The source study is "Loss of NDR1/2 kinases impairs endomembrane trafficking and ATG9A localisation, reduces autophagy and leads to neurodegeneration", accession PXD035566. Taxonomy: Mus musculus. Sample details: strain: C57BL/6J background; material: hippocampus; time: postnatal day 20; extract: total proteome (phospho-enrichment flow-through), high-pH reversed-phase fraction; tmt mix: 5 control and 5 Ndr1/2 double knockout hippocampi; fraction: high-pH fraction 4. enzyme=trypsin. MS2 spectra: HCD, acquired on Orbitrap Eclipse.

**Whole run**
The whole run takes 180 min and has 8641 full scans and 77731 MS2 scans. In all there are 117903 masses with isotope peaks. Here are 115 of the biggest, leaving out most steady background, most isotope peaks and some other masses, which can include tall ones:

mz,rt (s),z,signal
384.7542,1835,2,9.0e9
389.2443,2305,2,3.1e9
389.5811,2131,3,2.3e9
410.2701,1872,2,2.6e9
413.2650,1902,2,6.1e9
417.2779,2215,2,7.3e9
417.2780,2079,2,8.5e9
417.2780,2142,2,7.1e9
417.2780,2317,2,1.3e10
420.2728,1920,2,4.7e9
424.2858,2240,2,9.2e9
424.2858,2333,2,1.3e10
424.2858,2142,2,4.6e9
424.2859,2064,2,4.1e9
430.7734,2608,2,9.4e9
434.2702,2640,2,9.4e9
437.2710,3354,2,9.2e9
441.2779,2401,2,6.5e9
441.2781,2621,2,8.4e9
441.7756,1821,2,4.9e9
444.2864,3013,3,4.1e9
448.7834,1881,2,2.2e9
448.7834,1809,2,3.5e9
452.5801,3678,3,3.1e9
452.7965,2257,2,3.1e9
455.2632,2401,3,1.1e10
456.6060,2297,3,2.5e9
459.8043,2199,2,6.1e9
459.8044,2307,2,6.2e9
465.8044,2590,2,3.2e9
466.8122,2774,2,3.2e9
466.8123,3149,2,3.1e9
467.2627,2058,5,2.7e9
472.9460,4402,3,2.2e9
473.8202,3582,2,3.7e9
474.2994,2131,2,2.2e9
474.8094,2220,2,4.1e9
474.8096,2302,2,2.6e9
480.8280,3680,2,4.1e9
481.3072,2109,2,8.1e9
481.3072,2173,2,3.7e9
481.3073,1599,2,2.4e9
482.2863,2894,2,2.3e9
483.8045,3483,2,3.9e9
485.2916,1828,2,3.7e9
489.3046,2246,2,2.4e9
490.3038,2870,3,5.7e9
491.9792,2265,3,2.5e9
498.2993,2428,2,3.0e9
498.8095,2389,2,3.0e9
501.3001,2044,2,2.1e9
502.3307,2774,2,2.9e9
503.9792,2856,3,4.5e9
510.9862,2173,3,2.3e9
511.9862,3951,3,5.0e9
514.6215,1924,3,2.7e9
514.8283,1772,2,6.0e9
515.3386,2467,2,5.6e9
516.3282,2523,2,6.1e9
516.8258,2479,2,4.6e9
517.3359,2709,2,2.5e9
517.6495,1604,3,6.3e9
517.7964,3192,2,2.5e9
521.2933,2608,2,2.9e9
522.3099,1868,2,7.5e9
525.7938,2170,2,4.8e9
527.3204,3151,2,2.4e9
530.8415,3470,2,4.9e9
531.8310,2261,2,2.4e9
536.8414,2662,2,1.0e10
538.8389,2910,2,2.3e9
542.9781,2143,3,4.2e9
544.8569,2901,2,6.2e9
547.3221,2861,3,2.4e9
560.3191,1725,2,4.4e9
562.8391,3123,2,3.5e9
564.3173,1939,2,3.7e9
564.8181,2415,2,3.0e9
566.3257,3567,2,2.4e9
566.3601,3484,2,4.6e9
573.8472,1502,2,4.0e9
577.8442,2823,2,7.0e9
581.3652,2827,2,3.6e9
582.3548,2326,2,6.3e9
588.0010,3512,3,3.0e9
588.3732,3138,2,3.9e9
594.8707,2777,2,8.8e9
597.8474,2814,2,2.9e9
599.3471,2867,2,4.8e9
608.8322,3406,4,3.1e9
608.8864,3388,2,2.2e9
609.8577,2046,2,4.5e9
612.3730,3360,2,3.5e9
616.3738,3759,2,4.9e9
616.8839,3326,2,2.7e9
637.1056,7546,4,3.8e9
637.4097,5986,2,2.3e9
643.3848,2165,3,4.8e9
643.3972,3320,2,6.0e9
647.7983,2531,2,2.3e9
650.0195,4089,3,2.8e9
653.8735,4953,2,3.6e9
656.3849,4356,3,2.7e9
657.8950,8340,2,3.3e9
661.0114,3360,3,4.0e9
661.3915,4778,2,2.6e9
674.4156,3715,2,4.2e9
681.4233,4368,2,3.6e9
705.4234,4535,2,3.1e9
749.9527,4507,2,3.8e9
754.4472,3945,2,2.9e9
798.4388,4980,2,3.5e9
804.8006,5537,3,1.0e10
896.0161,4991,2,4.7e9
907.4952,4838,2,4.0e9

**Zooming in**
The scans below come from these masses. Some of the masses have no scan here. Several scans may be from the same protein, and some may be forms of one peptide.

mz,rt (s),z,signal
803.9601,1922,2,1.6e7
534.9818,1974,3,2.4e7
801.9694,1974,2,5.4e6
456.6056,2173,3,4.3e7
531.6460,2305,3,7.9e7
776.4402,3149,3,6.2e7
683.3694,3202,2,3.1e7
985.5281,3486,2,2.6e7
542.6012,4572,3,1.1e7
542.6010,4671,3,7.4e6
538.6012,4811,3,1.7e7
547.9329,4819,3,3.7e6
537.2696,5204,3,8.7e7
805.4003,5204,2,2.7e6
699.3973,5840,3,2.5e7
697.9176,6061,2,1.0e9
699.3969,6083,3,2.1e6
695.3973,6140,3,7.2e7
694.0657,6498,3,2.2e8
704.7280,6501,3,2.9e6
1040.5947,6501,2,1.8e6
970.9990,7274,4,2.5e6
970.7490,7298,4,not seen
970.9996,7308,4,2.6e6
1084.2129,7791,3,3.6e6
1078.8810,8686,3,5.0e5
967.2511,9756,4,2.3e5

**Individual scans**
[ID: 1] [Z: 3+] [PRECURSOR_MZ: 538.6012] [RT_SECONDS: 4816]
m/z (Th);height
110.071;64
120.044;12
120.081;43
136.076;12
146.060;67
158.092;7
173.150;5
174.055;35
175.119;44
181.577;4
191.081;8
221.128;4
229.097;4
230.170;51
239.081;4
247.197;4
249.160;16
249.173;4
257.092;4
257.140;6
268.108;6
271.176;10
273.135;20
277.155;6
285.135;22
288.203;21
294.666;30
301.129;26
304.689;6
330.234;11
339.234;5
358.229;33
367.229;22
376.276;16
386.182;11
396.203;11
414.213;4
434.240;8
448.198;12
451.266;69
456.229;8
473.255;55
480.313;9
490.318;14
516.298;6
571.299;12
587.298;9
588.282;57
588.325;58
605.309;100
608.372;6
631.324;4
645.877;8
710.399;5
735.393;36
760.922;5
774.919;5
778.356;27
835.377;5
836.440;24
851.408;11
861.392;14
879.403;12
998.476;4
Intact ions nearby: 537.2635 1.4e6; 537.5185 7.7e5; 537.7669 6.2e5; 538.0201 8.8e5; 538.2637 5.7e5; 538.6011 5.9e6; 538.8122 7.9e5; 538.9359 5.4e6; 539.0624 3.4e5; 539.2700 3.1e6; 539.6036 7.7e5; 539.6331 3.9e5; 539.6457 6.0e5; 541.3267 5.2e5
Possible identities:
1) (tmt)-QDDW(kyn)TFHYLR (prob. 90%)
Source protein: NADH dehydrogenase [ubiquinone] 1 alpha subcomplex subunit 10, mitochondrial (Ndufa10, Q99LC3)
Peak annotations:
451.266	y3
110.071	imm H
588.325	y4
588.282	b3
473.255	b2
230.170	cleaved tag
175.119	y1
120.081	imm F
735.393	y5
358.229	b1
294.666	y4++
778.356	b4
301.129	internal HY
836.440	y6
285.135	internal FH
288.203	y2
273.135	internal HY-CO
249.160	internal YL-CO
861.392	b5-H2O
448.198	internal FHY
571.299	y4-NH3
879.403	b5
136.076	imm Y
330.234	a1
386.182	internal TFH
851.408	a5
271.176	y2-NH3
456.229	b2-NH3
434.240	y3-NH3
158.092	y1-NH3
257.140	internal FH-CO
277.155	internal YL
414.213	internal HYL

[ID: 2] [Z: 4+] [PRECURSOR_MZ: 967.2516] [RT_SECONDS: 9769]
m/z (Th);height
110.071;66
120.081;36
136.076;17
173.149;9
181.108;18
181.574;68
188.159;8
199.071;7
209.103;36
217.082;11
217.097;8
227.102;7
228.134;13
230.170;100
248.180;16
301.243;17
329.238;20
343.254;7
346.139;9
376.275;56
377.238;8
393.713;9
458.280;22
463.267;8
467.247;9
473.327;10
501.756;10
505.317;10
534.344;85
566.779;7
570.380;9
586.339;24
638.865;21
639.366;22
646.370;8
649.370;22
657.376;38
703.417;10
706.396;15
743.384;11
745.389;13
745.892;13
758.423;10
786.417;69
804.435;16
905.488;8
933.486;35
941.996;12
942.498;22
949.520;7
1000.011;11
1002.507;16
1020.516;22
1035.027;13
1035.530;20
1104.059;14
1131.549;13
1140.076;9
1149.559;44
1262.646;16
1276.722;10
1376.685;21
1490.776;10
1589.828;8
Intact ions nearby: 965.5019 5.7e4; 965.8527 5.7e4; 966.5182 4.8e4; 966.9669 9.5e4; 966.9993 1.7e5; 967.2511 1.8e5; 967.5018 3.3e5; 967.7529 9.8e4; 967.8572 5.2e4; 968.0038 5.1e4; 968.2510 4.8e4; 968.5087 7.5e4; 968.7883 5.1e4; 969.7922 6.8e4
Possible identities:
1) (tmt)-VEQAEFSELNLVAHADGTYAVDMQVLRN(deam)GTK(tmt) picked at isotope +1 (prob. 90%)
Source protein: Synapsin-2 (Syn2, Q64332)
Peak annotations:
230.170	cleaved tag
534.344	y3
786.417	b5
110.071	imm H
376.275	y1
1149.559	b8
657.376	b4
209.103	internal AH
120.081	imm F
933.486	b6
586.339	b3
458.280	b2
1020.516	b7
942.498	y15++ isotope
649.370	y4
639.366	b4-H2O
638.865	y9++
1376.685	b10
329.238	b1
1035.530	y17++ isotope
181.108	internal AH-CO
301.243	a1
136.076	imm Y
1262.646	b9
1002.507	b7-H2O
1131.549	b8-H2O
228.134	internal LN
1035.027	y17++
941.996	y15++
217.082	internal SE
758.423	a5
1276.722	y9
346.139	internal VDM
905.488	a6
199.071	internal SE-H2O

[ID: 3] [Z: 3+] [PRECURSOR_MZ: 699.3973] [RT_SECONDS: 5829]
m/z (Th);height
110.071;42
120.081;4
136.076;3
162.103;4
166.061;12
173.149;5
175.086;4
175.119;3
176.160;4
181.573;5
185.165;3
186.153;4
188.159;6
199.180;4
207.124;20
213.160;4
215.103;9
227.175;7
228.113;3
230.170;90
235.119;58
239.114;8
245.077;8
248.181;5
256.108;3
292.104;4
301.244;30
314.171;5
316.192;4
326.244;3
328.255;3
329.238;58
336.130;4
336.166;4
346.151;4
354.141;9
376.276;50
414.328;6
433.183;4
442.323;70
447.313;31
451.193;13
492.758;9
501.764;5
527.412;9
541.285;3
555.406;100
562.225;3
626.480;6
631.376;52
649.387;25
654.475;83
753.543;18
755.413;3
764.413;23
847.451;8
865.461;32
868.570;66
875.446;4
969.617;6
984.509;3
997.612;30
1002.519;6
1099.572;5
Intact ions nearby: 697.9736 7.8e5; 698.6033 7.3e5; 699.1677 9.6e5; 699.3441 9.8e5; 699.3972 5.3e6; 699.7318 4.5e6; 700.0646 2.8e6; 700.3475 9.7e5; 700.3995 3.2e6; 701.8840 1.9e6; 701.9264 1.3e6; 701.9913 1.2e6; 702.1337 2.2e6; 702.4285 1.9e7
Possible identities:
1) (tmt)-VLLVVDEPHTDW(ox)AK(tmt) (prob. 90%)
Source protein: Synapsin-2 (Syn2, Q64332)
Peak annotations:
555.406	b3
230.170	cleaved tag
654.475	b4
442.323	b2
868.570	b6
329.238	b1
235.119	internal PH
631.376	y3-H2O
376.276	y1
110.071	imm H
865.461	y5
447.313	y2
301.244	a1
997.612	b7
649.387	y3
764.413	y4
207.124	internal PH-CO
753.543	b5
451.193	internal PHTD
492.758	y6-H2O++
215.103	internal VD
354.141	internal HTD
527.412	a3
847.451	y5-H2O
245.077	internal DE
239.114	internal HT
227.175	internal LL
414.328	a2
1002.519	y6
969.617	a7
626.480	a4
1099.572	y7
501.764	y6++
314.171	internal VVD
336.130	internal HTD-H2O
213.160	internal LV
336.166	internal PHT
199.180	internal LL-CO
541.285	y7-H2O++
326.244	internal LLV
984.509	y6-H2O
185.165	internal LV-CO

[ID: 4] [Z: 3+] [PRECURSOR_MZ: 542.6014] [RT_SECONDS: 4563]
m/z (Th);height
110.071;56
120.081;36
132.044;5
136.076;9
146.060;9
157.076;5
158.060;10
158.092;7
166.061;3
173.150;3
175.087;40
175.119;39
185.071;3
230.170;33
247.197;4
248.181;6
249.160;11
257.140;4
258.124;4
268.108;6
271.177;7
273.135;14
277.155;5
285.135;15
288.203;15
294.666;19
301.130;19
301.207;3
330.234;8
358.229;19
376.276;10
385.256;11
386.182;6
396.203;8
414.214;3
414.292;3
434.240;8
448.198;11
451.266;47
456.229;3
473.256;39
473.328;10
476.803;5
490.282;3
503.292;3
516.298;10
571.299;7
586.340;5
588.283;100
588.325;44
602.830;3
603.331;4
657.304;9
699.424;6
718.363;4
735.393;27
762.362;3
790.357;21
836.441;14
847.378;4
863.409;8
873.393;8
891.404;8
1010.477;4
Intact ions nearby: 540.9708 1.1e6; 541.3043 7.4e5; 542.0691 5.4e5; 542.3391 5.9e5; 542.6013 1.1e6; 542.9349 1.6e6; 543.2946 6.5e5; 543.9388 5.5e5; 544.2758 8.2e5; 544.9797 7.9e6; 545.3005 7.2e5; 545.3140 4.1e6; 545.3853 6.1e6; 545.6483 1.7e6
Relative to scan 1, this peptide measures about 12.00 Da heavier. The peaks in common include scan 1's b3, y1, y2, y3, y4, y4++, y5 and y6. Shifted by that mass: that scan's b4 to 790.357, b5 to 891.404.
Possible identities:
1) (tmt)-QDDW(ox)TFHYLR (prob. 90%)
Source protein: NADH dehydrogenase [ubiquinone] 1 alpha subcomplex subunit 10, mitochondrial (Ndufa10, Q99LC3)
Peak annotations:
588.283	b3
110.071	imm H
451.266	y3
588.325	y4
175.119	y1
473.256	b2
120.081	imm F
230.170	cleaved tag
735.393	y5
790.357	b4
358.229	b1
294.666	y4++
301.130	internal HY
285.135	internal FH
288.203	y2
273.135	internal HY-CO
836.441	y6
249.160	internal YL-CO
448.198	internal FHY
136.076	imm Y
891.404	b5
434.240	y3-NH3
330.234	a1
873.393	b5-H2O
863.409	a5
271.177	y2-NH3
158.092	y1-NH3
571.299	y4-NH3
386.182	internal TFH
277.155	internal YL
257.140	internal FH-CO
718.363	y5-NH3
762.362	a4
456.229	b2-NH3
414.214	internal HYL

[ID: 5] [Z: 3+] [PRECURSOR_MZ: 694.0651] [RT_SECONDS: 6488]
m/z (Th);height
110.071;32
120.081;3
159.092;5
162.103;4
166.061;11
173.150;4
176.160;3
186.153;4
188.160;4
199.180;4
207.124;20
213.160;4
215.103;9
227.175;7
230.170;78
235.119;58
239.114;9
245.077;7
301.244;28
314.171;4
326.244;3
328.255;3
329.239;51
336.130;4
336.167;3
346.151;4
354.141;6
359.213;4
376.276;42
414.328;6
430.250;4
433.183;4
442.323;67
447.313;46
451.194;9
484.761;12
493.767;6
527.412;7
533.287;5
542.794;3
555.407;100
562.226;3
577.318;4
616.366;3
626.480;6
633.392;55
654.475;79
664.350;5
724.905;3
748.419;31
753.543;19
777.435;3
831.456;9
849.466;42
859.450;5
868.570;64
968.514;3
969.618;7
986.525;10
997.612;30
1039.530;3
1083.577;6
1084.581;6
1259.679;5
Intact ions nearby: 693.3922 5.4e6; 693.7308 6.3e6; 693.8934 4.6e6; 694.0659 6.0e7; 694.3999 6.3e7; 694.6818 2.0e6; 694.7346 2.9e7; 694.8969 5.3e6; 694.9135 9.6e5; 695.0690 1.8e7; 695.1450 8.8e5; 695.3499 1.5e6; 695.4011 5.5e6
Against scan 3, this peptide measures about 16.00 Da lighter. Shared peaks include that scan's b2, b3, b4, b5, b6, b7, y1 and y2. Moved by the same mass, divided by the ion's charge: that scan's y3 to 633.392, y4 to 748.419, y5 to 849.466, y6 to 986.525, y6++ to 493.767.
Possible identities:
1) (tmt)-VLLVVDEPHTDWAK(tmt) (prob. 99%)
Source protein: Synapsin-2 (Syn2, Q64332)
Peak annotations:
555.407	b3
654.475	b4
230.170	cleaved tag
442.323	b2
868.570	b6
235.119	internal PH
633.392	y3
329.239	b1
447.313	y2
376.276	y1
849.466	y5
110.071	imm H
748.419	y4
997.612	b7
301.244	a1
207.124	internal PH-CO
753.543	b5
484.761	y6-H2O++
986.525	y6
451.194	internal PHTD
215.103	internal VD
831.456	y5-H2O
239.114	internal HT
527.412	a3
245.077	internal DE
969.618	a7
227.175	internal LL
1084.581	y7 isotope
354.141	internal HTD
414.328	a2
1083.577	y7
493.767	y6++
626.480	a4
159.092	imm W
533.287	y7-H2O++
314.171	internal VVD
199.180	internal LL-CO
213.160	internal LV
336.130	internal HTD-H2O
326.244	internal LLV
968.514	y6-H2O
336.167	internal PHT
616.366	b9++

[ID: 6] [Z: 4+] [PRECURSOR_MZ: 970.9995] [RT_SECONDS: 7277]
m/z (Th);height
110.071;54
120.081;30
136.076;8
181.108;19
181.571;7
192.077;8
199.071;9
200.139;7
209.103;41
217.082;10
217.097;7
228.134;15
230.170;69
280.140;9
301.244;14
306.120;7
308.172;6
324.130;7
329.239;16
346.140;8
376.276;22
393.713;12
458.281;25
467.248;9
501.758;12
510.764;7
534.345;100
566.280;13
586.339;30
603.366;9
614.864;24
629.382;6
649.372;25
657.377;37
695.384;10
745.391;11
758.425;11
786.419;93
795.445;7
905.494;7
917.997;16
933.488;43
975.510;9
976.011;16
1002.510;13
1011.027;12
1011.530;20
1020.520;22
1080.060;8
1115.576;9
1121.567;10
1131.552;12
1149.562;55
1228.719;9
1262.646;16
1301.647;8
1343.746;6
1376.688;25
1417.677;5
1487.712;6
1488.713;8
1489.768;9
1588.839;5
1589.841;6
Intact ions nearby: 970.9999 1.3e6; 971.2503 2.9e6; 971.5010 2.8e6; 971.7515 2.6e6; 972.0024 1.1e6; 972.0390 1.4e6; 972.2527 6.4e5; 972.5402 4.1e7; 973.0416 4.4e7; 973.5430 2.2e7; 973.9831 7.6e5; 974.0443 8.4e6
Possible identities:
1) (tmt)-VEQAEFSELNLVAHADGTYAVDM(ox)QVLRN(deam)GTK(tmt) (prob. 95%)
Source protein: Synapsin-2 (Syn2, Q64332)
Peak annotations:
534.345	y3
786.419	b5
230.170	cleaved tag
1149.562	b8
110.071	imm H
933.488	b6
209.103	internal AH
657.377	b4
120.081	imm F
586.339	b3
458.281	b2
1376.688	b10
649.372	y4
1020.520	b7
376.276	y1
181.108	internal AH-CO
1262.646	b9
329.239	b1
228.134	internal LN
301.244	a1
1002.510	b7-H2O
1131.552	b8-H2O
758.425	a5
745.391	y11-NH3++
217.082	internal SE
1121.567	a8
1489.768	b11
1228.719	y9-CH4SO
199.071	internal SE-H2O
280.140	internal AHA
136.076	imm Y
905.494	a6
200.139	internal LN-CO
324.130	internal HAD
1343.746	y10-CH4SO
308.172	internal VAH
629.382	a4
1589.841	b12 isotope
1588.839	b12

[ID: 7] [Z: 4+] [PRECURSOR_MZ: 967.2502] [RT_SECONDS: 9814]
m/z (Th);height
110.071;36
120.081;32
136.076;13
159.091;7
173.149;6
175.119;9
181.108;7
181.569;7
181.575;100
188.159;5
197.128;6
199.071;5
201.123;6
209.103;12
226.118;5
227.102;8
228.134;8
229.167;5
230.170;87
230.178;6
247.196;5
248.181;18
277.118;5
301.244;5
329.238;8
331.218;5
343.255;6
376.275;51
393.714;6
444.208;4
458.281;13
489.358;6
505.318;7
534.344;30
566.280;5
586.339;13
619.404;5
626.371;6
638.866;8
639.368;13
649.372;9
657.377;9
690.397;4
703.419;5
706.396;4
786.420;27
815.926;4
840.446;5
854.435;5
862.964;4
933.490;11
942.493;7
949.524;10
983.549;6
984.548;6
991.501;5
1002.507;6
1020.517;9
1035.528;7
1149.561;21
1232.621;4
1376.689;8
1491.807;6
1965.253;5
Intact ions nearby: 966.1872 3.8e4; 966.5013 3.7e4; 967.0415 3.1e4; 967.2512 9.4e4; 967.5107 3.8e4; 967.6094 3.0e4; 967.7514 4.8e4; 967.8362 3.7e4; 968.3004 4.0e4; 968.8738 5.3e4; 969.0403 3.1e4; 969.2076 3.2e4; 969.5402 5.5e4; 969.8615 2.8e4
Possible identities:
1) (tmt)-VEQAEFSELNLVAHADGTYAVDMQVLRN(deam)GTK(tmt) picked at isotope +1 (prob. 90%)
Source protein: Synapsin-2 (Syn2, Q64332)
Peak annotations:
230.170	cleaved tag
376.275	y1
110.071	imm H
120.081	imm F
534.344	y3
786.420	b5
1149.561	b8
136.076	imm Y
458.281	b2
639.368	b4-H2O
586.339	b3
209.103	internal AH
933.490	b6
1020.517	b7
649.372	y4
657.377	b4
1376.689	b10
228.134	internal LN
638.866	y9++
329.238	b1
181.108	internal AH-CO
1002.507	b7-H2O
277.118	internal EF
301.244	a1
862.964	y13++
444.208	internal SELN

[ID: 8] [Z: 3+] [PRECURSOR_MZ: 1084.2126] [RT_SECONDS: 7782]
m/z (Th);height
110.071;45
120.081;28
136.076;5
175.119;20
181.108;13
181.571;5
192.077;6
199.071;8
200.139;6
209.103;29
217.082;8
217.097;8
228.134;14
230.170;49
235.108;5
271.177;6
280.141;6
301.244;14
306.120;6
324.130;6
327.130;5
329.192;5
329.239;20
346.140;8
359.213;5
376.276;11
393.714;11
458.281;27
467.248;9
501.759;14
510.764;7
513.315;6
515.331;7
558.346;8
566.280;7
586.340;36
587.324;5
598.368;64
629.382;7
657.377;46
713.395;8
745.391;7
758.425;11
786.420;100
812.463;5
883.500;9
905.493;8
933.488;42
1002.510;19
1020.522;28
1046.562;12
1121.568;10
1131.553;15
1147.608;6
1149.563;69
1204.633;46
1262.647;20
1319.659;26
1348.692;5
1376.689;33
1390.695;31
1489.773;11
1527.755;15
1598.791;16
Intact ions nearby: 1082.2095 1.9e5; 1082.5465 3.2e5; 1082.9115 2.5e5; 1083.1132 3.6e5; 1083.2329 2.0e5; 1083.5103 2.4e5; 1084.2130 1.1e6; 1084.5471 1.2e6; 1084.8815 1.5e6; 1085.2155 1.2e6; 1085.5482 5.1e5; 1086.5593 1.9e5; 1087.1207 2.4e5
Relative to scan 6, this peptide measures about 630.35 Da lighter. Recurring here: scan 6's b4, b5, b6, b7, b8, b9, b10 and b11.
Possible identities:
1) (tmt)-VEQAEFSELNLVAHADGTYAVDM(ox)QVLR (prob. 99%)
Source protein: Synapsin-2 (Syn2, Q64332)
Peak annotations:
786.420	b5
1149.563	b8
598.368	y5-CH4SO
230.170	cleaved tag
657.377	b4
1204.633	y11-CH4SO
110.071	imm H
933.488	b6
586.340	b3
1376.689	b10
1390.695	y13-CH4SO
209.103	internal AH
120.081	imm F
1020.522	b7
458.281	b2
1319.659	y12-CH4SO
175.119	y1
1262.647	b9
329.239	b1
1002.510	b7-H2O
1598.791	y15-CH4SO
1131.553	b8-H2O
1527.755	y14-CH4SO
228.134	internal LN
301.244	a1
181.108	internal AH-CO
1046.562	y9-CH4SO
758.425	a5
1489.773	b11
1121.568	a8
883.500	y8-CH4SO
713.395	y6-CH4SO
558.346	a3
199.071	internal SE-H2O
217.082	internal SE
217.097	internal FS-H2O
905.493	a6
515.331	y4
629.382	a4
200.139	internal LN-CO
324.130	internal HAD
271.177	y2-NH3
280.141	internal AHA
1147.608	y10-CH4SO
1348.692	a10
136.076	imm Y
812.463	y7-CH4SO
235.108	internal FS

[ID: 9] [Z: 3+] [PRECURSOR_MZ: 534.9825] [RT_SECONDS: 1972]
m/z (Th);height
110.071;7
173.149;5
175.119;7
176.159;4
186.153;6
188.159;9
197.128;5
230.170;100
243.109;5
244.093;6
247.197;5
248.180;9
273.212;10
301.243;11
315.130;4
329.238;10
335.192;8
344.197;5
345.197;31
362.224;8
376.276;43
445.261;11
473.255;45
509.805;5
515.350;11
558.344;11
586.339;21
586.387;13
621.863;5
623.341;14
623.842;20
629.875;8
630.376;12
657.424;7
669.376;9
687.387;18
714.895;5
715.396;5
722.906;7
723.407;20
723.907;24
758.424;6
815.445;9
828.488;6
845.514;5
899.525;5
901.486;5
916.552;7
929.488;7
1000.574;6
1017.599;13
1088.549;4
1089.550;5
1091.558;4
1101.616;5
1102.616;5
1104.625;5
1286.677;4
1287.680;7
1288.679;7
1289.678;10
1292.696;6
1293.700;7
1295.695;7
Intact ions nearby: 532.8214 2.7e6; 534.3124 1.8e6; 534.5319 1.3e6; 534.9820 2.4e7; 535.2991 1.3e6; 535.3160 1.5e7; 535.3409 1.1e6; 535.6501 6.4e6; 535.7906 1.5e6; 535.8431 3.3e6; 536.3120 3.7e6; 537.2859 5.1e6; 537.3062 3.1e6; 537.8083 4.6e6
Possible identities:
1) (tmt)-DQITAGNAARK(tmt) (prob. 99%)
Source protein: Bifunctional phosphoribosylaminoimidazole carboxylase/phosphoribosylaminoimidazole succinocarboxamide synthetase (Paics, Q9DCL9)
Peak annotations:
230.170	cleaved tag
473.255	b2
376.276	y1
345.197	b1
586.339	b3
687.387	b4
586.387	y3-NH3
1017.599	y8
558.344	a3
445.261	a2
515.350	y2-NH3
815.445	b6
669.376	b4-H2O
629.875	y10++
657.424	y4-NH3
916.552	y7
929.488	b7
758.424	b5
828.488	y6-NH3
1000.574	y8-NH3
845.514	y6
899.525	y7-NH3
243.109	internal AGN

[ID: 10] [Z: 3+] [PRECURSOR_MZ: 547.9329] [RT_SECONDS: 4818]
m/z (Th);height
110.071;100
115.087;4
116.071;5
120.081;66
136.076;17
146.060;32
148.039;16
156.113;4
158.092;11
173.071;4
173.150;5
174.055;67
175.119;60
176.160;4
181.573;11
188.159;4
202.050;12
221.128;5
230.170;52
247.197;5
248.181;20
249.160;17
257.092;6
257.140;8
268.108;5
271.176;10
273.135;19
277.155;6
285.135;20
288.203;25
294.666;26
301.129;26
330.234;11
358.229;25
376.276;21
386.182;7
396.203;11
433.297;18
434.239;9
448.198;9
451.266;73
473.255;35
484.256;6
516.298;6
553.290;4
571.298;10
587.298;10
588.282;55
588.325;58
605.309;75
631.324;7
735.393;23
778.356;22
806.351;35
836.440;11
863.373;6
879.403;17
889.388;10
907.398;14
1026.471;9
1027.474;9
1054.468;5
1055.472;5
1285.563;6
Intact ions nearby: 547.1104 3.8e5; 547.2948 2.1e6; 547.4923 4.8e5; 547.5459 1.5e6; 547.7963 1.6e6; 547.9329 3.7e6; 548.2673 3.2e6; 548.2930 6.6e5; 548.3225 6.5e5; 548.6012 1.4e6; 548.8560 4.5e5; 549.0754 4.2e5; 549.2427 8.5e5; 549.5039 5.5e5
Compared with scan 4, the neutral mass is about 15.99 Da heavier. The peaks in common include scan 4's b3, y1, y2, y3, y4, y4++, y5 and y6. Shifted by that mass: scan 4's b4 to 806.351, b5 to 907.398.
Possible identities:
1) (tmt)-QDDW(diox)TFHYLR (prob. 90%)
Source protein: NADH dehydrogenase [ubiquinone] 1 alpha subcomplex subunit 10, mitochondrial (Ndufa10, Q99LC3)
Peak annotations:
110.071	imm H
451.266	y3
120.081	imm F
175.119	y1
588.325	y4
588.282	b3
230.170	cleaved tag
473.255	b2
806.351	b4
301.129	internal HY
294.666	y4++
288.203	y2
358.229	b1
735.393	y5
778.356	a4
285.135	internal FH
273.135	internal HY-CO
879.403	a5
249.160	internal YL-CO
136.076	imm Y
907.398	b5
330.234	a1
836.440	y6
158.092	y1-NH3
889.388	b5-H2O
271.176	y2-NH3
571.298	y4-NH3
448.198	internal FHY
434.239	y3-NH3
1027.474	a6 isotope
1026.471	a6
257.140	internal FH-CO
386.182	internal TFH
277.155	internal YL
1055.472	b6 isotope
1054.468	b6

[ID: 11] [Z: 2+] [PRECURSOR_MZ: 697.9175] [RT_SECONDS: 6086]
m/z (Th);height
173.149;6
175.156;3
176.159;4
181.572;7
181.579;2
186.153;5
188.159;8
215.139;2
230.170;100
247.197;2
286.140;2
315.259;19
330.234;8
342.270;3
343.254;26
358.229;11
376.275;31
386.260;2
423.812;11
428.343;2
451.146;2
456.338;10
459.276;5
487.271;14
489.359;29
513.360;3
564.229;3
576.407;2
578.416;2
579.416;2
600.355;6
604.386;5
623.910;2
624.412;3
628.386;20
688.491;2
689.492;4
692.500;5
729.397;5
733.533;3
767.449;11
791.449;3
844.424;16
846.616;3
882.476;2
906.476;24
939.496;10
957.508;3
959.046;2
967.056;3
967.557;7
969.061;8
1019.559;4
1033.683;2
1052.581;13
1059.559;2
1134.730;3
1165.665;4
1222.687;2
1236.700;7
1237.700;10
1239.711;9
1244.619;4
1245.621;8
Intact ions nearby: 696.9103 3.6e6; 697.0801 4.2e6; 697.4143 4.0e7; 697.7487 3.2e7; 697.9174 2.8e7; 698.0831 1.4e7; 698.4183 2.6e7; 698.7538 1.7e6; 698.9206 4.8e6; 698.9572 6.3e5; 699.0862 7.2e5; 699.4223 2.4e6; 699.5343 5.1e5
Possible identities:
1) (tmt)-ILGDYDIK(tmt) (prob. 99%)
Source protein: Synapsin-2 (Syn2, Q64332)
Peak annotations:
230.170	cleaved tag
376.275	y1
489.359	y2
343.254	b1
906.476	b6
628.386	b4
315.259	a1
1052.581	y7
767.449	y4
939.496	y6
456.338	b2
604.386	y3
1019.559	b7
513.360	b3
791.449	b5
451.146	internal GDYD
882.476	y5
428.343	a2
286.140	internal LGD

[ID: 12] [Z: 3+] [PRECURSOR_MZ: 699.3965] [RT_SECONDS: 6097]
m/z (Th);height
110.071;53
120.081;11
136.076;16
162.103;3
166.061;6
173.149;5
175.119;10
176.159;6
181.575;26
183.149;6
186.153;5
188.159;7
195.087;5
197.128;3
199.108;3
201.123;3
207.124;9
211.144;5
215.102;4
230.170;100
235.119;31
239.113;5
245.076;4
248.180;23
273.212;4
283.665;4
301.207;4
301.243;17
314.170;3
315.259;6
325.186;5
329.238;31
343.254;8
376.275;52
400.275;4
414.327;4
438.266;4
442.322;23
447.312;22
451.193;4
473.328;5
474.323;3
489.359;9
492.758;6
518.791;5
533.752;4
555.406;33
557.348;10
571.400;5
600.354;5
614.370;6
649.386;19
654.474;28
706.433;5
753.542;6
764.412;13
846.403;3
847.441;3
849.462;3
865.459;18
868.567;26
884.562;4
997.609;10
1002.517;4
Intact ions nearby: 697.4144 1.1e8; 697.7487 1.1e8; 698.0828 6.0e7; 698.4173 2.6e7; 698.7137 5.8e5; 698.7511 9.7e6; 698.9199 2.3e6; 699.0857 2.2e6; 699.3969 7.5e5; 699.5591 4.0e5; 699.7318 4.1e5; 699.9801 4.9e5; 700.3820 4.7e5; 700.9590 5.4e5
The same precursor as scan 3, but 4 min later. Recurring here: scan 3's b6, b7, y1, y2, y3, y4, y5 and y6.
Possible identities:
1) (tmt)-VLLVVDEPHTDW(ox)AK(tmt) (prob. 75%)
2) other (prob. 25%)
Source protein: Synapsin-2 (Syn2, Q64332), if the peptide is right
Peak annotations:
230.170	cleaved tag
110.071	imm H
376.275	y1
555.406	b3
329.238	b1
235.119	internal PH
654.474	b4
868.567	b6
442.322	b2
447.312	y2
649.386	y3
865.459	y5
301.243	a1
764.412	y4
997.609	b7
207.124	internal PH-CO
753.542	b5
492.758	y6-H2O++
239.113	internal HT
245.076	internal DE
414.327	a2
451.193	internal PHTD
1002.517	y6
215.102	internal VD
314.170	internal VVD

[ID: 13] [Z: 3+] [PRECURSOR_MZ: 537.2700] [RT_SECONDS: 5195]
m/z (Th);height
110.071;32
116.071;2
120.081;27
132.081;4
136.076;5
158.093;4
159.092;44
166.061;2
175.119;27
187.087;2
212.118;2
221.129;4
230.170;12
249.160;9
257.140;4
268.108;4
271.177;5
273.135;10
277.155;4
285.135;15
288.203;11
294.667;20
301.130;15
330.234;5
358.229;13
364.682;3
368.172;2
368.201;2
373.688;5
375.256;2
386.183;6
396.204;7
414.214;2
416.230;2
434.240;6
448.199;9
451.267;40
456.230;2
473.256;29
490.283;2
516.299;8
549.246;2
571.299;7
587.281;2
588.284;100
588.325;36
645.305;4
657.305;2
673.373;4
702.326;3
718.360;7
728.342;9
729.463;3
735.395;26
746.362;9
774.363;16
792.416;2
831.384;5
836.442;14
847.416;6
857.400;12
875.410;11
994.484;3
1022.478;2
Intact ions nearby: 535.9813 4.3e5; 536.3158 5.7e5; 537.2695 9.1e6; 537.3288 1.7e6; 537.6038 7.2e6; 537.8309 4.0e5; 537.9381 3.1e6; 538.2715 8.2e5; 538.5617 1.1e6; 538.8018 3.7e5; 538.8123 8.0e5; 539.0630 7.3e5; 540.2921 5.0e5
Against scan 1, the neutral mass is about 3.99 Da lighter. Recurring here: scan 1's b3, y1, y2, y3, y4, y4++, y5 and y6. Moved by the same mass: that scan's b4 to 774.363, b5 to 875.410.
Possible identities:
1) (tmt)-QDDWTFHYLR (prob. 99%)
Source protein: NADH dehydrogenase [ubiquinone] 1 alpha subcomplex subunit 10, mitochondrial (Ndufa10, Q99LC3)
Peak annotations:
588.284	b3
159.092	imm W
451.267	y3
588.325	y4
110.071	imm H
473.256	b2
120.081	imm F
175.119	y1
735.395	y5
294.667	y4++
774.363	b4
285.135	internal FH
301.130	internal HY
836.442	y6
358.229	b1
230.170	cleaved tag
857.400	b5-H2O
875.410	b5
288.203	y2
273.135	internal HY-CO
448.199	internal FHY
249.160	internal YL-CO
571.299	y4-NH3
847.416	a5
386.183	internal TFH
434.240	y3-NH3
271.177	y2-NH3
330.234	a1
136.076	imm Y
158.093	y1-NH3
257.140	internal FH-CO
277.155	internal YL
994.484	a6
1022.478	b6
414.214	internal HYL
368.201	y5++
549.246	internal TFHY
456.230	b2-NH3
368.172	internal TFH-H2O

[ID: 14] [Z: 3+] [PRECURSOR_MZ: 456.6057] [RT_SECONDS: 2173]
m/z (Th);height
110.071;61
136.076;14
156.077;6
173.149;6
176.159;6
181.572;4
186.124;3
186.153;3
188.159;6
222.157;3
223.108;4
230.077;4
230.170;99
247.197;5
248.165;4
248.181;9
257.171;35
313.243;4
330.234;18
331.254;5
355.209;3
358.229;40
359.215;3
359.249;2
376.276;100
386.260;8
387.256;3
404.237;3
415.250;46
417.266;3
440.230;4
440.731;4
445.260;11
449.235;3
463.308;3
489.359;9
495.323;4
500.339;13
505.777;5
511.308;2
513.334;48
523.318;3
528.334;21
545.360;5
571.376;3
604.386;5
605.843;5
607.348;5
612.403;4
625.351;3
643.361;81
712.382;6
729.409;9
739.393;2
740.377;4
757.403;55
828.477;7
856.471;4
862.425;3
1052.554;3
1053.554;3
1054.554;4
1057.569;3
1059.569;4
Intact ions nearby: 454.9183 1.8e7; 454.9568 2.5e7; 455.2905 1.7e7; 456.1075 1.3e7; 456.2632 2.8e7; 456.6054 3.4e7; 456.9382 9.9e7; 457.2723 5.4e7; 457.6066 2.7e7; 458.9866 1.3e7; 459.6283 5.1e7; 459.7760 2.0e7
Possible identities:
1) (tmt)-QSYRDLK(tmt) (prob. 95%)
Source protein: Bifunctional phosphoribosylaminoimidazole carboxylase/phosphoribosylaminoimidazole succinocarboxamide synthetase (Paics, Q9DCL9)
Peak annotations:
376.276	y1
230.170	cleaved tag
358.229	b1
330.234	a1
136.076	imm Y
445.260	b2
489.359	y2
604.386	y3
440.731	b5++ isotope
440.230	b5++
862.425	b5-NH3
417.266	a2
359.249	y1-NH3

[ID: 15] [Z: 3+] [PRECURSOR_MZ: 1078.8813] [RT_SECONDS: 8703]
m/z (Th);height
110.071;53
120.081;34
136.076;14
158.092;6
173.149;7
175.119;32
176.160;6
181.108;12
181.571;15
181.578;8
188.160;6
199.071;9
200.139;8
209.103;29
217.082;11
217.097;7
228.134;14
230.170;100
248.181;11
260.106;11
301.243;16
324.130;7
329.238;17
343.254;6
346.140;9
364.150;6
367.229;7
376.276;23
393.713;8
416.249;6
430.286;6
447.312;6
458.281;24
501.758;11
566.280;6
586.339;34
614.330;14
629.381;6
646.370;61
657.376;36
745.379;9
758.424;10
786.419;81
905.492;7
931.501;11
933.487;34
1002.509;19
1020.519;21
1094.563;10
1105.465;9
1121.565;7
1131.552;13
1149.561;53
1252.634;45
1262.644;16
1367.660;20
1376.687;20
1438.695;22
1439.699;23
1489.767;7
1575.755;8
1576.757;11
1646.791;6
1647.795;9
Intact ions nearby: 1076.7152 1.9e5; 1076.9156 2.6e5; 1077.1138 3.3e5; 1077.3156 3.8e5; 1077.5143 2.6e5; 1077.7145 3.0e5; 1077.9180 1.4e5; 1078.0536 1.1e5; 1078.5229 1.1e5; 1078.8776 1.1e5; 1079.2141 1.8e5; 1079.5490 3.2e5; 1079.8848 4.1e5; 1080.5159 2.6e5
Against scan 8, the neutral mass is about 15.99 Da lighter. Shared peaks include that scan's b5, b6, b7, b8, b9, b10, b11 and y1.
Possible identities:
1) (tmt)-VEQAEFSELNLVAHADGTYAVDMQVLR (prob. 99%)
Source protein: Synapsin-2 (Syn2, Q64332)
Peak annotations:
230.170	cleaved tag
786.419	b5
646.370	y5
1149.561	b8
110.071	imm H
1252.634	y11
657.376	b4
933.487	b6
586.339	b3
120.081	imm F
175.119	y1
209.103	internal AH
458.281	b2
1439.699	y13 isotope
1438.695	y13
1020.519	b7
1376.687	b10
1367.660	y12
1002.509	b7-H2O
329.238	b1
1262.644	b9
301.243	a1
136.076	imm Y
228.134	internal LN
1131.552	b8-H2O
181.108	internal AH-CO
260.106	internal MQ
1576.757	y14 isotope
931.501	y8
217.082	internal SE
1094.563	y9
758.424	a5
346.140	internal VDM
1647.795	y15 isotope
199.071	internal SE-H2O
200.139	internal LN-CO
1575.755	y14
905.492	a6
1121.565	a8
324.130	internal HAD
1489.767	b11
629.381	a4
158.092	y1-NH3
1646.791	y15
430.286	a2
364.150	internal EFS

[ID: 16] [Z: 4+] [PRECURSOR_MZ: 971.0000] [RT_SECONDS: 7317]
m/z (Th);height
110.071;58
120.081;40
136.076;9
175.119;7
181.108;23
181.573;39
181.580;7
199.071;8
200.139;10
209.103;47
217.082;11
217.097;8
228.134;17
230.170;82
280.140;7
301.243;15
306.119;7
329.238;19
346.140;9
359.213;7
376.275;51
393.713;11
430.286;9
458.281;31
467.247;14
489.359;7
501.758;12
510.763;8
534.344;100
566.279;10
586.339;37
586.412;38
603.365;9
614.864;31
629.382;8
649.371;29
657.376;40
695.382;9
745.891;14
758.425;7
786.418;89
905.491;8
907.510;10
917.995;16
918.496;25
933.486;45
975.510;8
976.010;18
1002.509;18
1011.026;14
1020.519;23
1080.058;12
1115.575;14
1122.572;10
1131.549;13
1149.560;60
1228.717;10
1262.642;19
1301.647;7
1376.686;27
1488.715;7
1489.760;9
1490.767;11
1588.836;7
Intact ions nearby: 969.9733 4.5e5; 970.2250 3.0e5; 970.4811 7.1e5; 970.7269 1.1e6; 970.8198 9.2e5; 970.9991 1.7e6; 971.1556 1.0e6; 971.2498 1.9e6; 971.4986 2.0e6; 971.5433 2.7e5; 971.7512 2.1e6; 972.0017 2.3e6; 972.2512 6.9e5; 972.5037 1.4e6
The same precursor as scan 6. The peaks in common include scan 6's b8, b9, b10, b11, b12, y1, y3 and y4.
Possible identities:
1) (tmt)-VEQAEFSELNLVAHADGTYAVDM(ox)QVLRN(deam)GTK(tmt) (prob. 90%)
Source protein: Synapsin-2 (Syn2, Q64332)
Peak annotations:
534.344	y3
786.418	b5
230.170	cleaved tag
1149.560	b8
110.071	imm H
376.275	y1
209.103	internal AH
933.486	b6
120.081	imm F
657.376	b4
586.339	b3
458.281	b2
649.371	y4
1376.686	b10
181.108	internal AH-CO
1020.519	b7
329.238	b1
1262.642	b9
1002.509	b7-H2O
228.134	internal LN
301.243	a1
1131.549	b8-H2O
217.082	internal SE
1490.767	b11 isotope
200.139	internal LN-CO
1228.717	y9-CH4SO
430.286	a2
136.076	imm Y
1489.760	b11
905.491	a6
199.071	internal SE-H2O
629.382	a4
280.140	internal AHA
758.425	a5
1588.836	b12

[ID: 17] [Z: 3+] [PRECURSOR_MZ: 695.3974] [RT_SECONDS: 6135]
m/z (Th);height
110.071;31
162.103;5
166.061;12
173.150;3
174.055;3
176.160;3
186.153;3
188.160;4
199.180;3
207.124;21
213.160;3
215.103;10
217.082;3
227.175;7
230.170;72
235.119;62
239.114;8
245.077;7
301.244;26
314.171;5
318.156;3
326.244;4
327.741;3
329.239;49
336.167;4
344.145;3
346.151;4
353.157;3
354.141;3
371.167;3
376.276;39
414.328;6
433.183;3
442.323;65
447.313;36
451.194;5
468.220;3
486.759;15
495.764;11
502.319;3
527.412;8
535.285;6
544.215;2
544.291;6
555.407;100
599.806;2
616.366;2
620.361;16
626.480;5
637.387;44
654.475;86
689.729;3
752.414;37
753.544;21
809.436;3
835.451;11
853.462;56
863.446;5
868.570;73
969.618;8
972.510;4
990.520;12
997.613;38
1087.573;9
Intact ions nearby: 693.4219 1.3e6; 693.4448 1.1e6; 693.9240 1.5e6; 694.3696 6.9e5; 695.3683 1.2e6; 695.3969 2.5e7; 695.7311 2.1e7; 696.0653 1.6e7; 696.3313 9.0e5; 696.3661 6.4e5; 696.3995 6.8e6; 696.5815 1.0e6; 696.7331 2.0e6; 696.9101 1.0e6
Relative to scan 5, this peptide measures about 4.00 Da heavier. Shared peaks include that scan's b3, b4, b5, b6, b7, b9++, y1 and y2. Shifted by that mass, divided by the ion's charge: scan 5's y3 to 637.387, y4 to 752.414, y5 to 853.462, y6 to 990.520, y6++ to 495.764.
Possible identities:
1) (tmt)-VLLVVDEPHTDW(kyn)AK(tmt) (prob. 90%)
Source protein: Synapsin-2 (Syn2, Q64332)
Peak annotations:
555.407	b3
654.475	b4
868.570	b6
230.170	cleaved tag
442.323	b2
235.119	internal PH
853.462	y5
329.239	b1
637.387	y3
376.276	y1
997.613	b7
752.414	y4
447.313	y2
110.071	imm H
301.244	a1
207.124	internal PH-CO
753.544	b5
620.361	y3-NH3
486.759	y6-H2O++
990.520	y6
835.451	y5-H2O
495.764	y6++
215.103	internal VD
1087.573	y7
239.114	internal HT
527.412	a3
969.618	a7
245.077	internal DE
227.175	internal LL
535.285	y7-H2O++
544.291	y7++
414.328	a2
451.194	internal PHTD
626.480	a4
314.171	internal VVD
326.244	internal LLV
972.510	y6-H2O
336.167	internal PHT
354.141	internal HTD
199.180	internal LL-CO
213.160	internal LV
689.729	prec-NH3+++
344.145	internal VDE
217.082	internal TD
318.156	internal PHT-H2O
544.215	internal HTDW(kyn)
599.806	y8-H2O++
616.366	b9++

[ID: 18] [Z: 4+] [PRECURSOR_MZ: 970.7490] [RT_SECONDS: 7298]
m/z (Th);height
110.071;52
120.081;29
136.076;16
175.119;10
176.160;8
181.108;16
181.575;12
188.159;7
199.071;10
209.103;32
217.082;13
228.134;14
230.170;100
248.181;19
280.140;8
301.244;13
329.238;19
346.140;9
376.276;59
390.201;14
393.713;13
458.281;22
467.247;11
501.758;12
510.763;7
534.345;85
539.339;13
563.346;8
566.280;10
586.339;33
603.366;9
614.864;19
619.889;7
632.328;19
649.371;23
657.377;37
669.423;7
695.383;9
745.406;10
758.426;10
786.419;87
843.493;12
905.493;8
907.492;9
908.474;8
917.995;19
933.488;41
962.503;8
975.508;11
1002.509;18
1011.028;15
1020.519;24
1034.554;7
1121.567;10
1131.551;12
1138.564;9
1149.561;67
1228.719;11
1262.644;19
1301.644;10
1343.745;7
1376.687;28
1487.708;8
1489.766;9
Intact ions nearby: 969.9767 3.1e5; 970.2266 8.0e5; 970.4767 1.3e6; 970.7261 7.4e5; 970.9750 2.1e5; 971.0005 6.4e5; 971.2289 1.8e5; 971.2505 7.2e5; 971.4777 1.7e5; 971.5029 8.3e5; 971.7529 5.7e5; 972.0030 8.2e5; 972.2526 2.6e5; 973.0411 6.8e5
Relative to scan 6, the neutral mass is about 1.00 Da lighter. Shared peaks include scan 6's b6, b7, b8, b9, b10, b11, y1 and y3.
Possible identities:
1) (tmt)-VEQAEFSELNLVAHADGTYAVDM(ox)QVLRNGTK(tmt) (prob. 90%)
Source protein: Synapsin-2 (Syn2, Q64332)
Peak annotations:
230.170	cleaved tag
786.419	b5
534.345	y3
1149.561	b8
376.276	y1
110.071	imm H
933.488	b6
657.377	b4
586.339	b3
209.103	internal AH
120.081	imm F
1376.687	b10
1020.519	b7
458.281	b2
329.238	b1
1262.644	b9
1002.509	b7-H2O
136.076	imm Y
181.108	internal AH-CO
228.134	internal LN
301.244	a1
217.082	internal SE
1131.551	b8-H2O
1121.567	a8
199.071	internal SE-H2O
758.426	a5
1489.766	b11
905.493	a6
280.140	internal AHA

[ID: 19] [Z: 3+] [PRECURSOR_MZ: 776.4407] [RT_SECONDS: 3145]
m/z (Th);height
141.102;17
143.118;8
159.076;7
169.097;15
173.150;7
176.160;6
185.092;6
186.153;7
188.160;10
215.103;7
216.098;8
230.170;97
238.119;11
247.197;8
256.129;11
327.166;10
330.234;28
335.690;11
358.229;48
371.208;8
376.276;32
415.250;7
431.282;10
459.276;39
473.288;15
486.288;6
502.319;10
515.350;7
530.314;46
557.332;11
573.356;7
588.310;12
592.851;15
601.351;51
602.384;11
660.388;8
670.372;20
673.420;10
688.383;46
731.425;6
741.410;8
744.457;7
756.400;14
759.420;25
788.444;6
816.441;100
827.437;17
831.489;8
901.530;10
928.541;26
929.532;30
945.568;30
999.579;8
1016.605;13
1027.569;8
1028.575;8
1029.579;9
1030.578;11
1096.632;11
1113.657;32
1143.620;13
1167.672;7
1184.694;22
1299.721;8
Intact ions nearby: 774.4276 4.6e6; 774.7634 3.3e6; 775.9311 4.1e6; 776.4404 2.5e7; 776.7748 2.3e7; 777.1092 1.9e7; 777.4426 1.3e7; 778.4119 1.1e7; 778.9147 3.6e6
Possible identities:
1) (tmt)-QTAASAGLVDAPAPSAASRK(tmt) (prob. 99%)
Source protein: Synapsin-2 (Syn2, Q64332)
Peak annotations:
816.441	b7
230.170	cleaved tag
601.351	b4
358.229	b1
530.314	b3
688.383	b5
459.276	b2
376.276	y1
1113.657	y9
929.532	b8
945.568	y7
330.234	a1
928.541	y7-NH3
759.420	b6
1184.694	y10
670.372	b5-H2O
141.102	internal AP-CO
169.097	internal AP
592.851	y10++
473.288	y7++
1143.620	b10
1016.605	y8
1096.632	y9-NH3
238.119	internal APS-H2O
602.384	y3-NH3
256.129	internal APS
557.332	y9++
673.420	y4-NH3
431.282	a2
327.166	internal APSA
502.319	a3
901.530	a8
831.489	y6-NH3
999.579	y8-NH3
741.410	b6-H2O
1299.721	y11
660.388	a5
216.098	internal SAG
159.076	internal AS
215.103	internal VD
744.457	y5-NH3
573.356	a4
515.350	y2-NH3
1167.672	y10-NH3
185.092	internal PS
788.444	a7
731.425	a6

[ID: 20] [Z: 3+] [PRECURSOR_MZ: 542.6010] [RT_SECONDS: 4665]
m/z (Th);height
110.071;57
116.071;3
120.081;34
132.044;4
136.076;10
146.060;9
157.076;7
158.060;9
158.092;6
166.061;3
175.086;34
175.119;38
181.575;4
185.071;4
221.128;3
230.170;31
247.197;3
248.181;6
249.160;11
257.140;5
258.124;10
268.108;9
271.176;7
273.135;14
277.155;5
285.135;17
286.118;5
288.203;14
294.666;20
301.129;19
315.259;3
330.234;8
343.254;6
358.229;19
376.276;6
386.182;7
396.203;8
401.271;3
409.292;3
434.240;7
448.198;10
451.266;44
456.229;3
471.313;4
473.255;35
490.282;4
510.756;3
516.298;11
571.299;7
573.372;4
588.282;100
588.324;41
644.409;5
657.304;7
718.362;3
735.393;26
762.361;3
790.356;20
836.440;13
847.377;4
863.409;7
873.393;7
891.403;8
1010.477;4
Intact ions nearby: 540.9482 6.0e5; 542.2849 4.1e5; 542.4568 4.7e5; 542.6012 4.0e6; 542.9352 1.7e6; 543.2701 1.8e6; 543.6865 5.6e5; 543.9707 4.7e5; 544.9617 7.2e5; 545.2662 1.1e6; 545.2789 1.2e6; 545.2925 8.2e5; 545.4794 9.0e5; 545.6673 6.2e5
The same precursor as scan 4, but 2 min later. Recurring here: scan 4's b5, y1, y2, y3, y4, y4++, y5 and y6.
Possible identities:
1) (tmt)-QDDW(ox)TFHYLR (prob. 90%)
Source protein: NADH dehydrogenase [ubiquinone] 1 alpha subcomplex subunit 10, mitochondrial (Ndufa10, Q99LC3)
Peak annotations:
588.282	b3
110.071	imm H
451.266	y3
588.324	y4
175.119	y1
473.255	b2
120.081	imm F
230.170	cleaved tag
735.393	y5
294.666	y4++
790.356	b4
358.229	b1
301.129	internal HY
285.135	internal FH
273.135	internal HY-CO
288.203	y2
836.440	y6
249.160	internal YL-CO
136.076	imm Y
448.198	internal FHY
891.403	b5
330.234	a1
863.409	a5
873.393	b5-H2O
434.240	y3-NH3
386.182	internal TFH
571.299	y4-NH3
271.176	y2-NH3
158.092	y1-NH3
257.140	internal FH-CO
277.155	internal YL
456.229	b2-NH3
510.756	y7-H2O++
718.362	y5-NH3
762.361	a4

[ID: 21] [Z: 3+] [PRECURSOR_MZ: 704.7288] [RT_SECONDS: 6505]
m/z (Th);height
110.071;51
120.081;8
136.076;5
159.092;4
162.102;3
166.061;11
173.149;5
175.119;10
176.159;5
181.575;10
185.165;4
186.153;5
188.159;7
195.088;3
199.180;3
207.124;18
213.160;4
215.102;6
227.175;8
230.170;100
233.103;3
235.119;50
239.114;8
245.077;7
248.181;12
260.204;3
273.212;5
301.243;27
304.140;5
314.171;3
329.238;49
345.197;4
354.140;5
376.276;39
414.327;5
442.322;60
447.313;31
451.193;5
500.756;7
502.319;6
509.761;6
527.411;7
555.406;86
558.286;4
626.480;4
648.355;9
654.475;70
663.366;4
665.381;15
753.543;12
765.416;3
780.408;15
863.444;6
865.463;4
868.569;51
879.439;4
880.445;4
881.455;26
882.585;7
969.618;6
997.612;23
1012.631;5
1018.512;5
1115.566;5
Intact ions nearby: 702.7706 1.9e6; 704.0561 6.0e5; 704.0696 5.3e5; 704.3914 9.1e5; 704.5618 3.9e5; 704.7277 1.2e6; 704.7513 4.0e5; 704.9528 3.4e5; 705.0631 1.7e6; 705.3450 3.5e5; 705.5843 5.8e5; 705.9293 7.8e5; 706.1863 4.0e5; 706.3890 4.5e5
Compared with scan 5, the neutral mass is about 31.99 Da heavier. Recurring here: that scan's b2, b3, b4, b5, b6, b7, y1 and y2. Shifted by that mass, divided by the ion's charge: scan 5's y3 to 665.381, y4 to 780.408, y5 to 881.455, y6 to 1018.512, y6++ to 509.761.
Possible identities:
1) (tmt)-VLLVVDEPHTDW(diox)AK(tmt) (prob. 90%)
Source protein: Synapsin-2 (Syn2, Q64332)
Peak annotations:
230.170	cleaved tag
555.406	b3
654.475	b4
442.322	b2
110.071	imm H
868.569	b6
235.119	internal PH
329.238	b1
376.276	y1
447.313	y2
301.243	a1
881.455	y5
997.612	b7
207.124	internal PH-CO
780.408	y4
665.381	y3
753.543	b5
648.355	y3-NH3
239.114	internal HT
227.175	internal LL
527.411	a3
245.077	internal DE
500.756	y6-H2O++
215.102	internal VD
509.761	y6++
863.444	y5-H2O
969.618	a7
414.327	a2
1018.512	y6
354.140	internal HTD
451.193	internal PHTD
1115.566	y7
159.092	imm W
185.165	internal LV-CO
626.480	a4
558.286	y7++
213.160	internal LV
199.180	internal LL-CO
314.171	internal VVD

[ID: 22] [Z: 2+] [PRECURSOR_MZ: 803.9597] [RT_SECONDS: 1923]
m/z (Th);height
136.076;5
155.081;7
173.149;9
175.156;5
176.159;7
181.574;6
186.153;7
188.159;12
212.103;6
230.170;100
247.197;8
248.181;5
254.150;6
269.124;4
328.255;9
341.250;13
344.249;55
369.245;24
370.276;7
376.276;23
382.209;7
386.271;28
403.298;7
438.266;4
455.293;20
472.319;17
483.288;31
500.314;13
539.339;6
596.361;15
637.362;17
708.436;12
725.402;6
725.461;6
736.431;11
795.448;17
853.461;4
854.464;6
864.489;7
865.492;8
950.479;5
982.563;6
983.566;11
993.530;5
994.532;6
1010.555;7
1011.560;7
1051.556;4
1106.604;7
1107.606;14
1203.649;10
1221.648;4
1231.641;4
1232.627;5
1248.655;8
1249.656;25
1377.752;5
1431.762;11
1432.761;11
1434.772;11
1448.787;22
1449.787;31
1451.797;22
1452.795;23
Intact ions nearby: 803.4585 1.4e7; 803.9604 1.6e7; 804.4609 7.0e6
Possible identities:
1) (tmt)-RNPGVQEGYK(tmt) picked at isotope +1 (prob. 99%)
Source protein: Bifunctional phosphoribosylaminoimidazole carboxylase/phosphoribosylaminoimidazole succinocarboxamide synthetase (Paics, Q9DCL9)
Peak annotations:
230.170	cleaved tag
483.288	b2-NH3
386.271	b1
376.276	y1
637.362	b4-NH3
472.319	a2
596.361	y3
1107.606	y8 isotope
500.314	b2
736.431	b5-NH3
983.566	a7 isotope
865.492	b6-NH3 isotope
864.489	b6-NH3
1011.560	b7 isotope
382.209	internal PGVQ
1010.555	b7
1106.604	y8
725.402	y4
854.464	y5 isotope
982.563	a7
254.150	internal PGV
539.339	y2
994.532	b7-NH3 isotope
136.076	imm Y
993.530	b7-NH3
269.124	internal NPG
853.461	y5

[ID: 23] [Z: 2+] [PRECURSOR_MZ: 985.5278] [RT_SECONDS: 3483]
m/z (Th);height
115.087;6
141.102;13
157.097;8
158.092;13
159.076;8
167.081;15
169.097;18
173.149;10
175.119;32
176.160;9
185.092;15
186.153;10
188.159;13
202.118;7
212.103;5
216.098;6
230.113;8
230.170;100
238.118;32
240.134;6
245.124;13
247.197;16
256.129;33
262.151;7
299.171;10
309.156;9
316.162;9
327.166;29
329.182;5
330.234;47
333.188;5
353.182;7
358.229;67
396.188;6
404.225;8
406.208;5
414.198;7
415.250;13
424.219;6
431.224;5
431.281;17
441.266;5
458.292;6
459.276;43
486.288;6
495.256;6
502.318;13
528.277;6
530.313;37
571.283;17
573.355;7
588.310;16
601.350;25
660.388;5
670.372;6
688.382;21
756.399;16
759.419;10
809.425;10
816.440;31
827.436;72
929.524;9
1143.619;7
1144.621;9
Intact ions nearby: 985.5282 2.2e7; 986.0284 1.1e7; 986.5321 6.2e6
Compared with scan 19, the neutral mass is about 357.26 Da lighter. The peaks in common include that scan's b2, b3, b4, b5, b6, b7, b8 and b10. Shifted by that mass: scan 19's y7 to 588.310 (y6 here), y9 to 756.399 (y8 here), y10 to 827.436 (y9 here).
Possible identities:
1) (tmt)-QTAASAGLVDAPAPSAASR (prob. 99%)
Source protein: Synapsin-2 (Syn2, Q64332)
Peak annotations:
230.170	cleaved tag
827.436	y9
358.229	b1
330.234	a1
459.276	b2
530.313	b3
256.129	internal APS
175.119	y1
238.118	internal APS-H2O
816.440	b7
327.166	internal APSA
601.350	b4
688.382	b5
169.097	internal AP
571.283	y6-NH3
431.281	a2
588.310	y6
756.399	y8
185.092	internal PS
167.081	internal PS-H2O
158.092	y1-NH3
502.318	a3
245.124	y2-NH3
141.102	internal AP-CO
809.425	y9-H2O
759.419	b6
929.524	b8
1144.621	b10 isotope
316.162	y3-NH3
157.097	internal PS-CO
159.076	internal AS
230.113	internal AAS
404.225	y4
573.355	a4
1143.619	b10
262.151	y2
353.182	internal PAPS
414.198	internal PSAAS
495.256	internal PAPSAA
670.372	b5-H2O
240.134	internal APA
424.219	internal PAPSA
216.098	internal SAG
441.266	b2-H2O
660.388	a5
212.103	internal AAS-H2O
333.188	y3
329.182	internal SAGL

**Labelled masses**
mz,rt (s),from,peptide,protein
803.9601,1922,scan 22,(tmt)-RNPGVQEGYK(tmt) picked at isotope +1,Paics
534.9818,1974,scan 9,(tmt)-DQITAGNAARK(tmt),Paics
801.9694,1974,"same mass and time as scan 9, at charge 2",(tmt)-DQITAGNAARK(tmt),Paics
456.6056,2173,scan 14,(tmt)-QSYRDLK(tmt),Paics
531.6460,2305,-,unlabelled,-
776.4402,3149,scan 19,(tmt)-QTAASAGLVDAPAPSAASRK(tmt),Syn2
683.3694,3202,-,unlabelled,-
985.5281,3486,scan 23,(tmt)-QTAASAGLVDAPAPSAASR,Syn2
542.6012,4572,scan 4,(tmt)-QDDW(ox)TFHYLR,Ndufa10
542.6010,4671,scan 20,(tmt)-QDDW(ox)TFHYLR,Ndufa10
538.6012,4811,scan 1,(tmt)-QDDW(kyn)TFHYLR,Ndufa10
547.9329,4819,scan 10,(tmt)-QDDW(diox)TFHYLR,Ndufa10
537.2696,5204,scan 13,(tmt)-QDDWTFHYLR,Ndufa10
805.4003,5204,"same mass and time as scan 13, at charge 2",(tmt)-QDDWTFHYLR,Ndufa10
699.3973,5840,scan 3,(tmt)-VLLVVDEPHTDW(ox)AK(tmt),Syn2
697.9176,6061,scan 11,(tmt)-ILGDYDIK(tmt),Syn2
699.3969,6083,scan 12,(tmt)-VLLVVDEPHTDW(ox)AK(tmt) (uncertain),"Syn2, if the peptide is right"
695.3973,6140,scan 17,(tmt)-VLLVVDEPHTDW(kyn)AK(tmt),Syn2
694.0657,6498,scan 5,(tmt)-VLLVVDEPHTDWAK(tmt),Syn2
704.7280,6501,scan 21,(tmt)-VLLVVDEPHTDW(diox)AK(tmt),Syn2
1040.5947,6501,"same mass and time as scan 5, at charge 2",(tmt)-VLLVVDEPHTDWAK(tmt),Syn2
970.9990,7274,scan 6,(tmt)-VEQAEFSELNLVAHADGTYAVDM(ox)QVLRN(deam)GTK(tmt),Syn2
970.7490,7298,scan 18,(tmt)-VEQAEFSELNLVAHADGTYAVDM(ox)QVLRNGTK(tmt),Syn2
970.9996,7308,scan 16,(tmt)-VEQAEFSELNLVAHADGTYAVDM(ox)QVLRN(deam)GTK(tmt),Syn2
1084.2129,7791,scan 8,(tmt)-VEQAEFSELNLVAHADGTYAVDM(ox)QVLR,Syn2
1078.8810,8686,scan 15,(tmt)-VEQAEFSELNLVAHADGTYAVDMQVLR,Syn2
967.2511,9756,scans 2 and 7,(tmt)-VEQAEFSELNLVAHADGTYAVDMQVLRN(deam)GTK(tmt) picked at isotope +1,Syn2

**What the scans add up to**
- Scans 2, 3, 5, 6, 7, 8, 11, 15, 16, 17, 18, 19, 21 and 23: 6 peptides of Synapsin-2 (Syn2, Q64332). These scans cover residues 94-113, 116-129 and 136-174 of its 586 residues. Scan 12 may belong here too.
- Scans 9, 14 and 22: 3 peptides of Bifunctional phosphoribosylaminoimidazole carboxylase/phosphoribosylaminoimidazole succinocarboxamide synthetase (Paics, Q9DCL9). These scans cover residues 37-47, 111-120 and 229-235 of its 425 residues.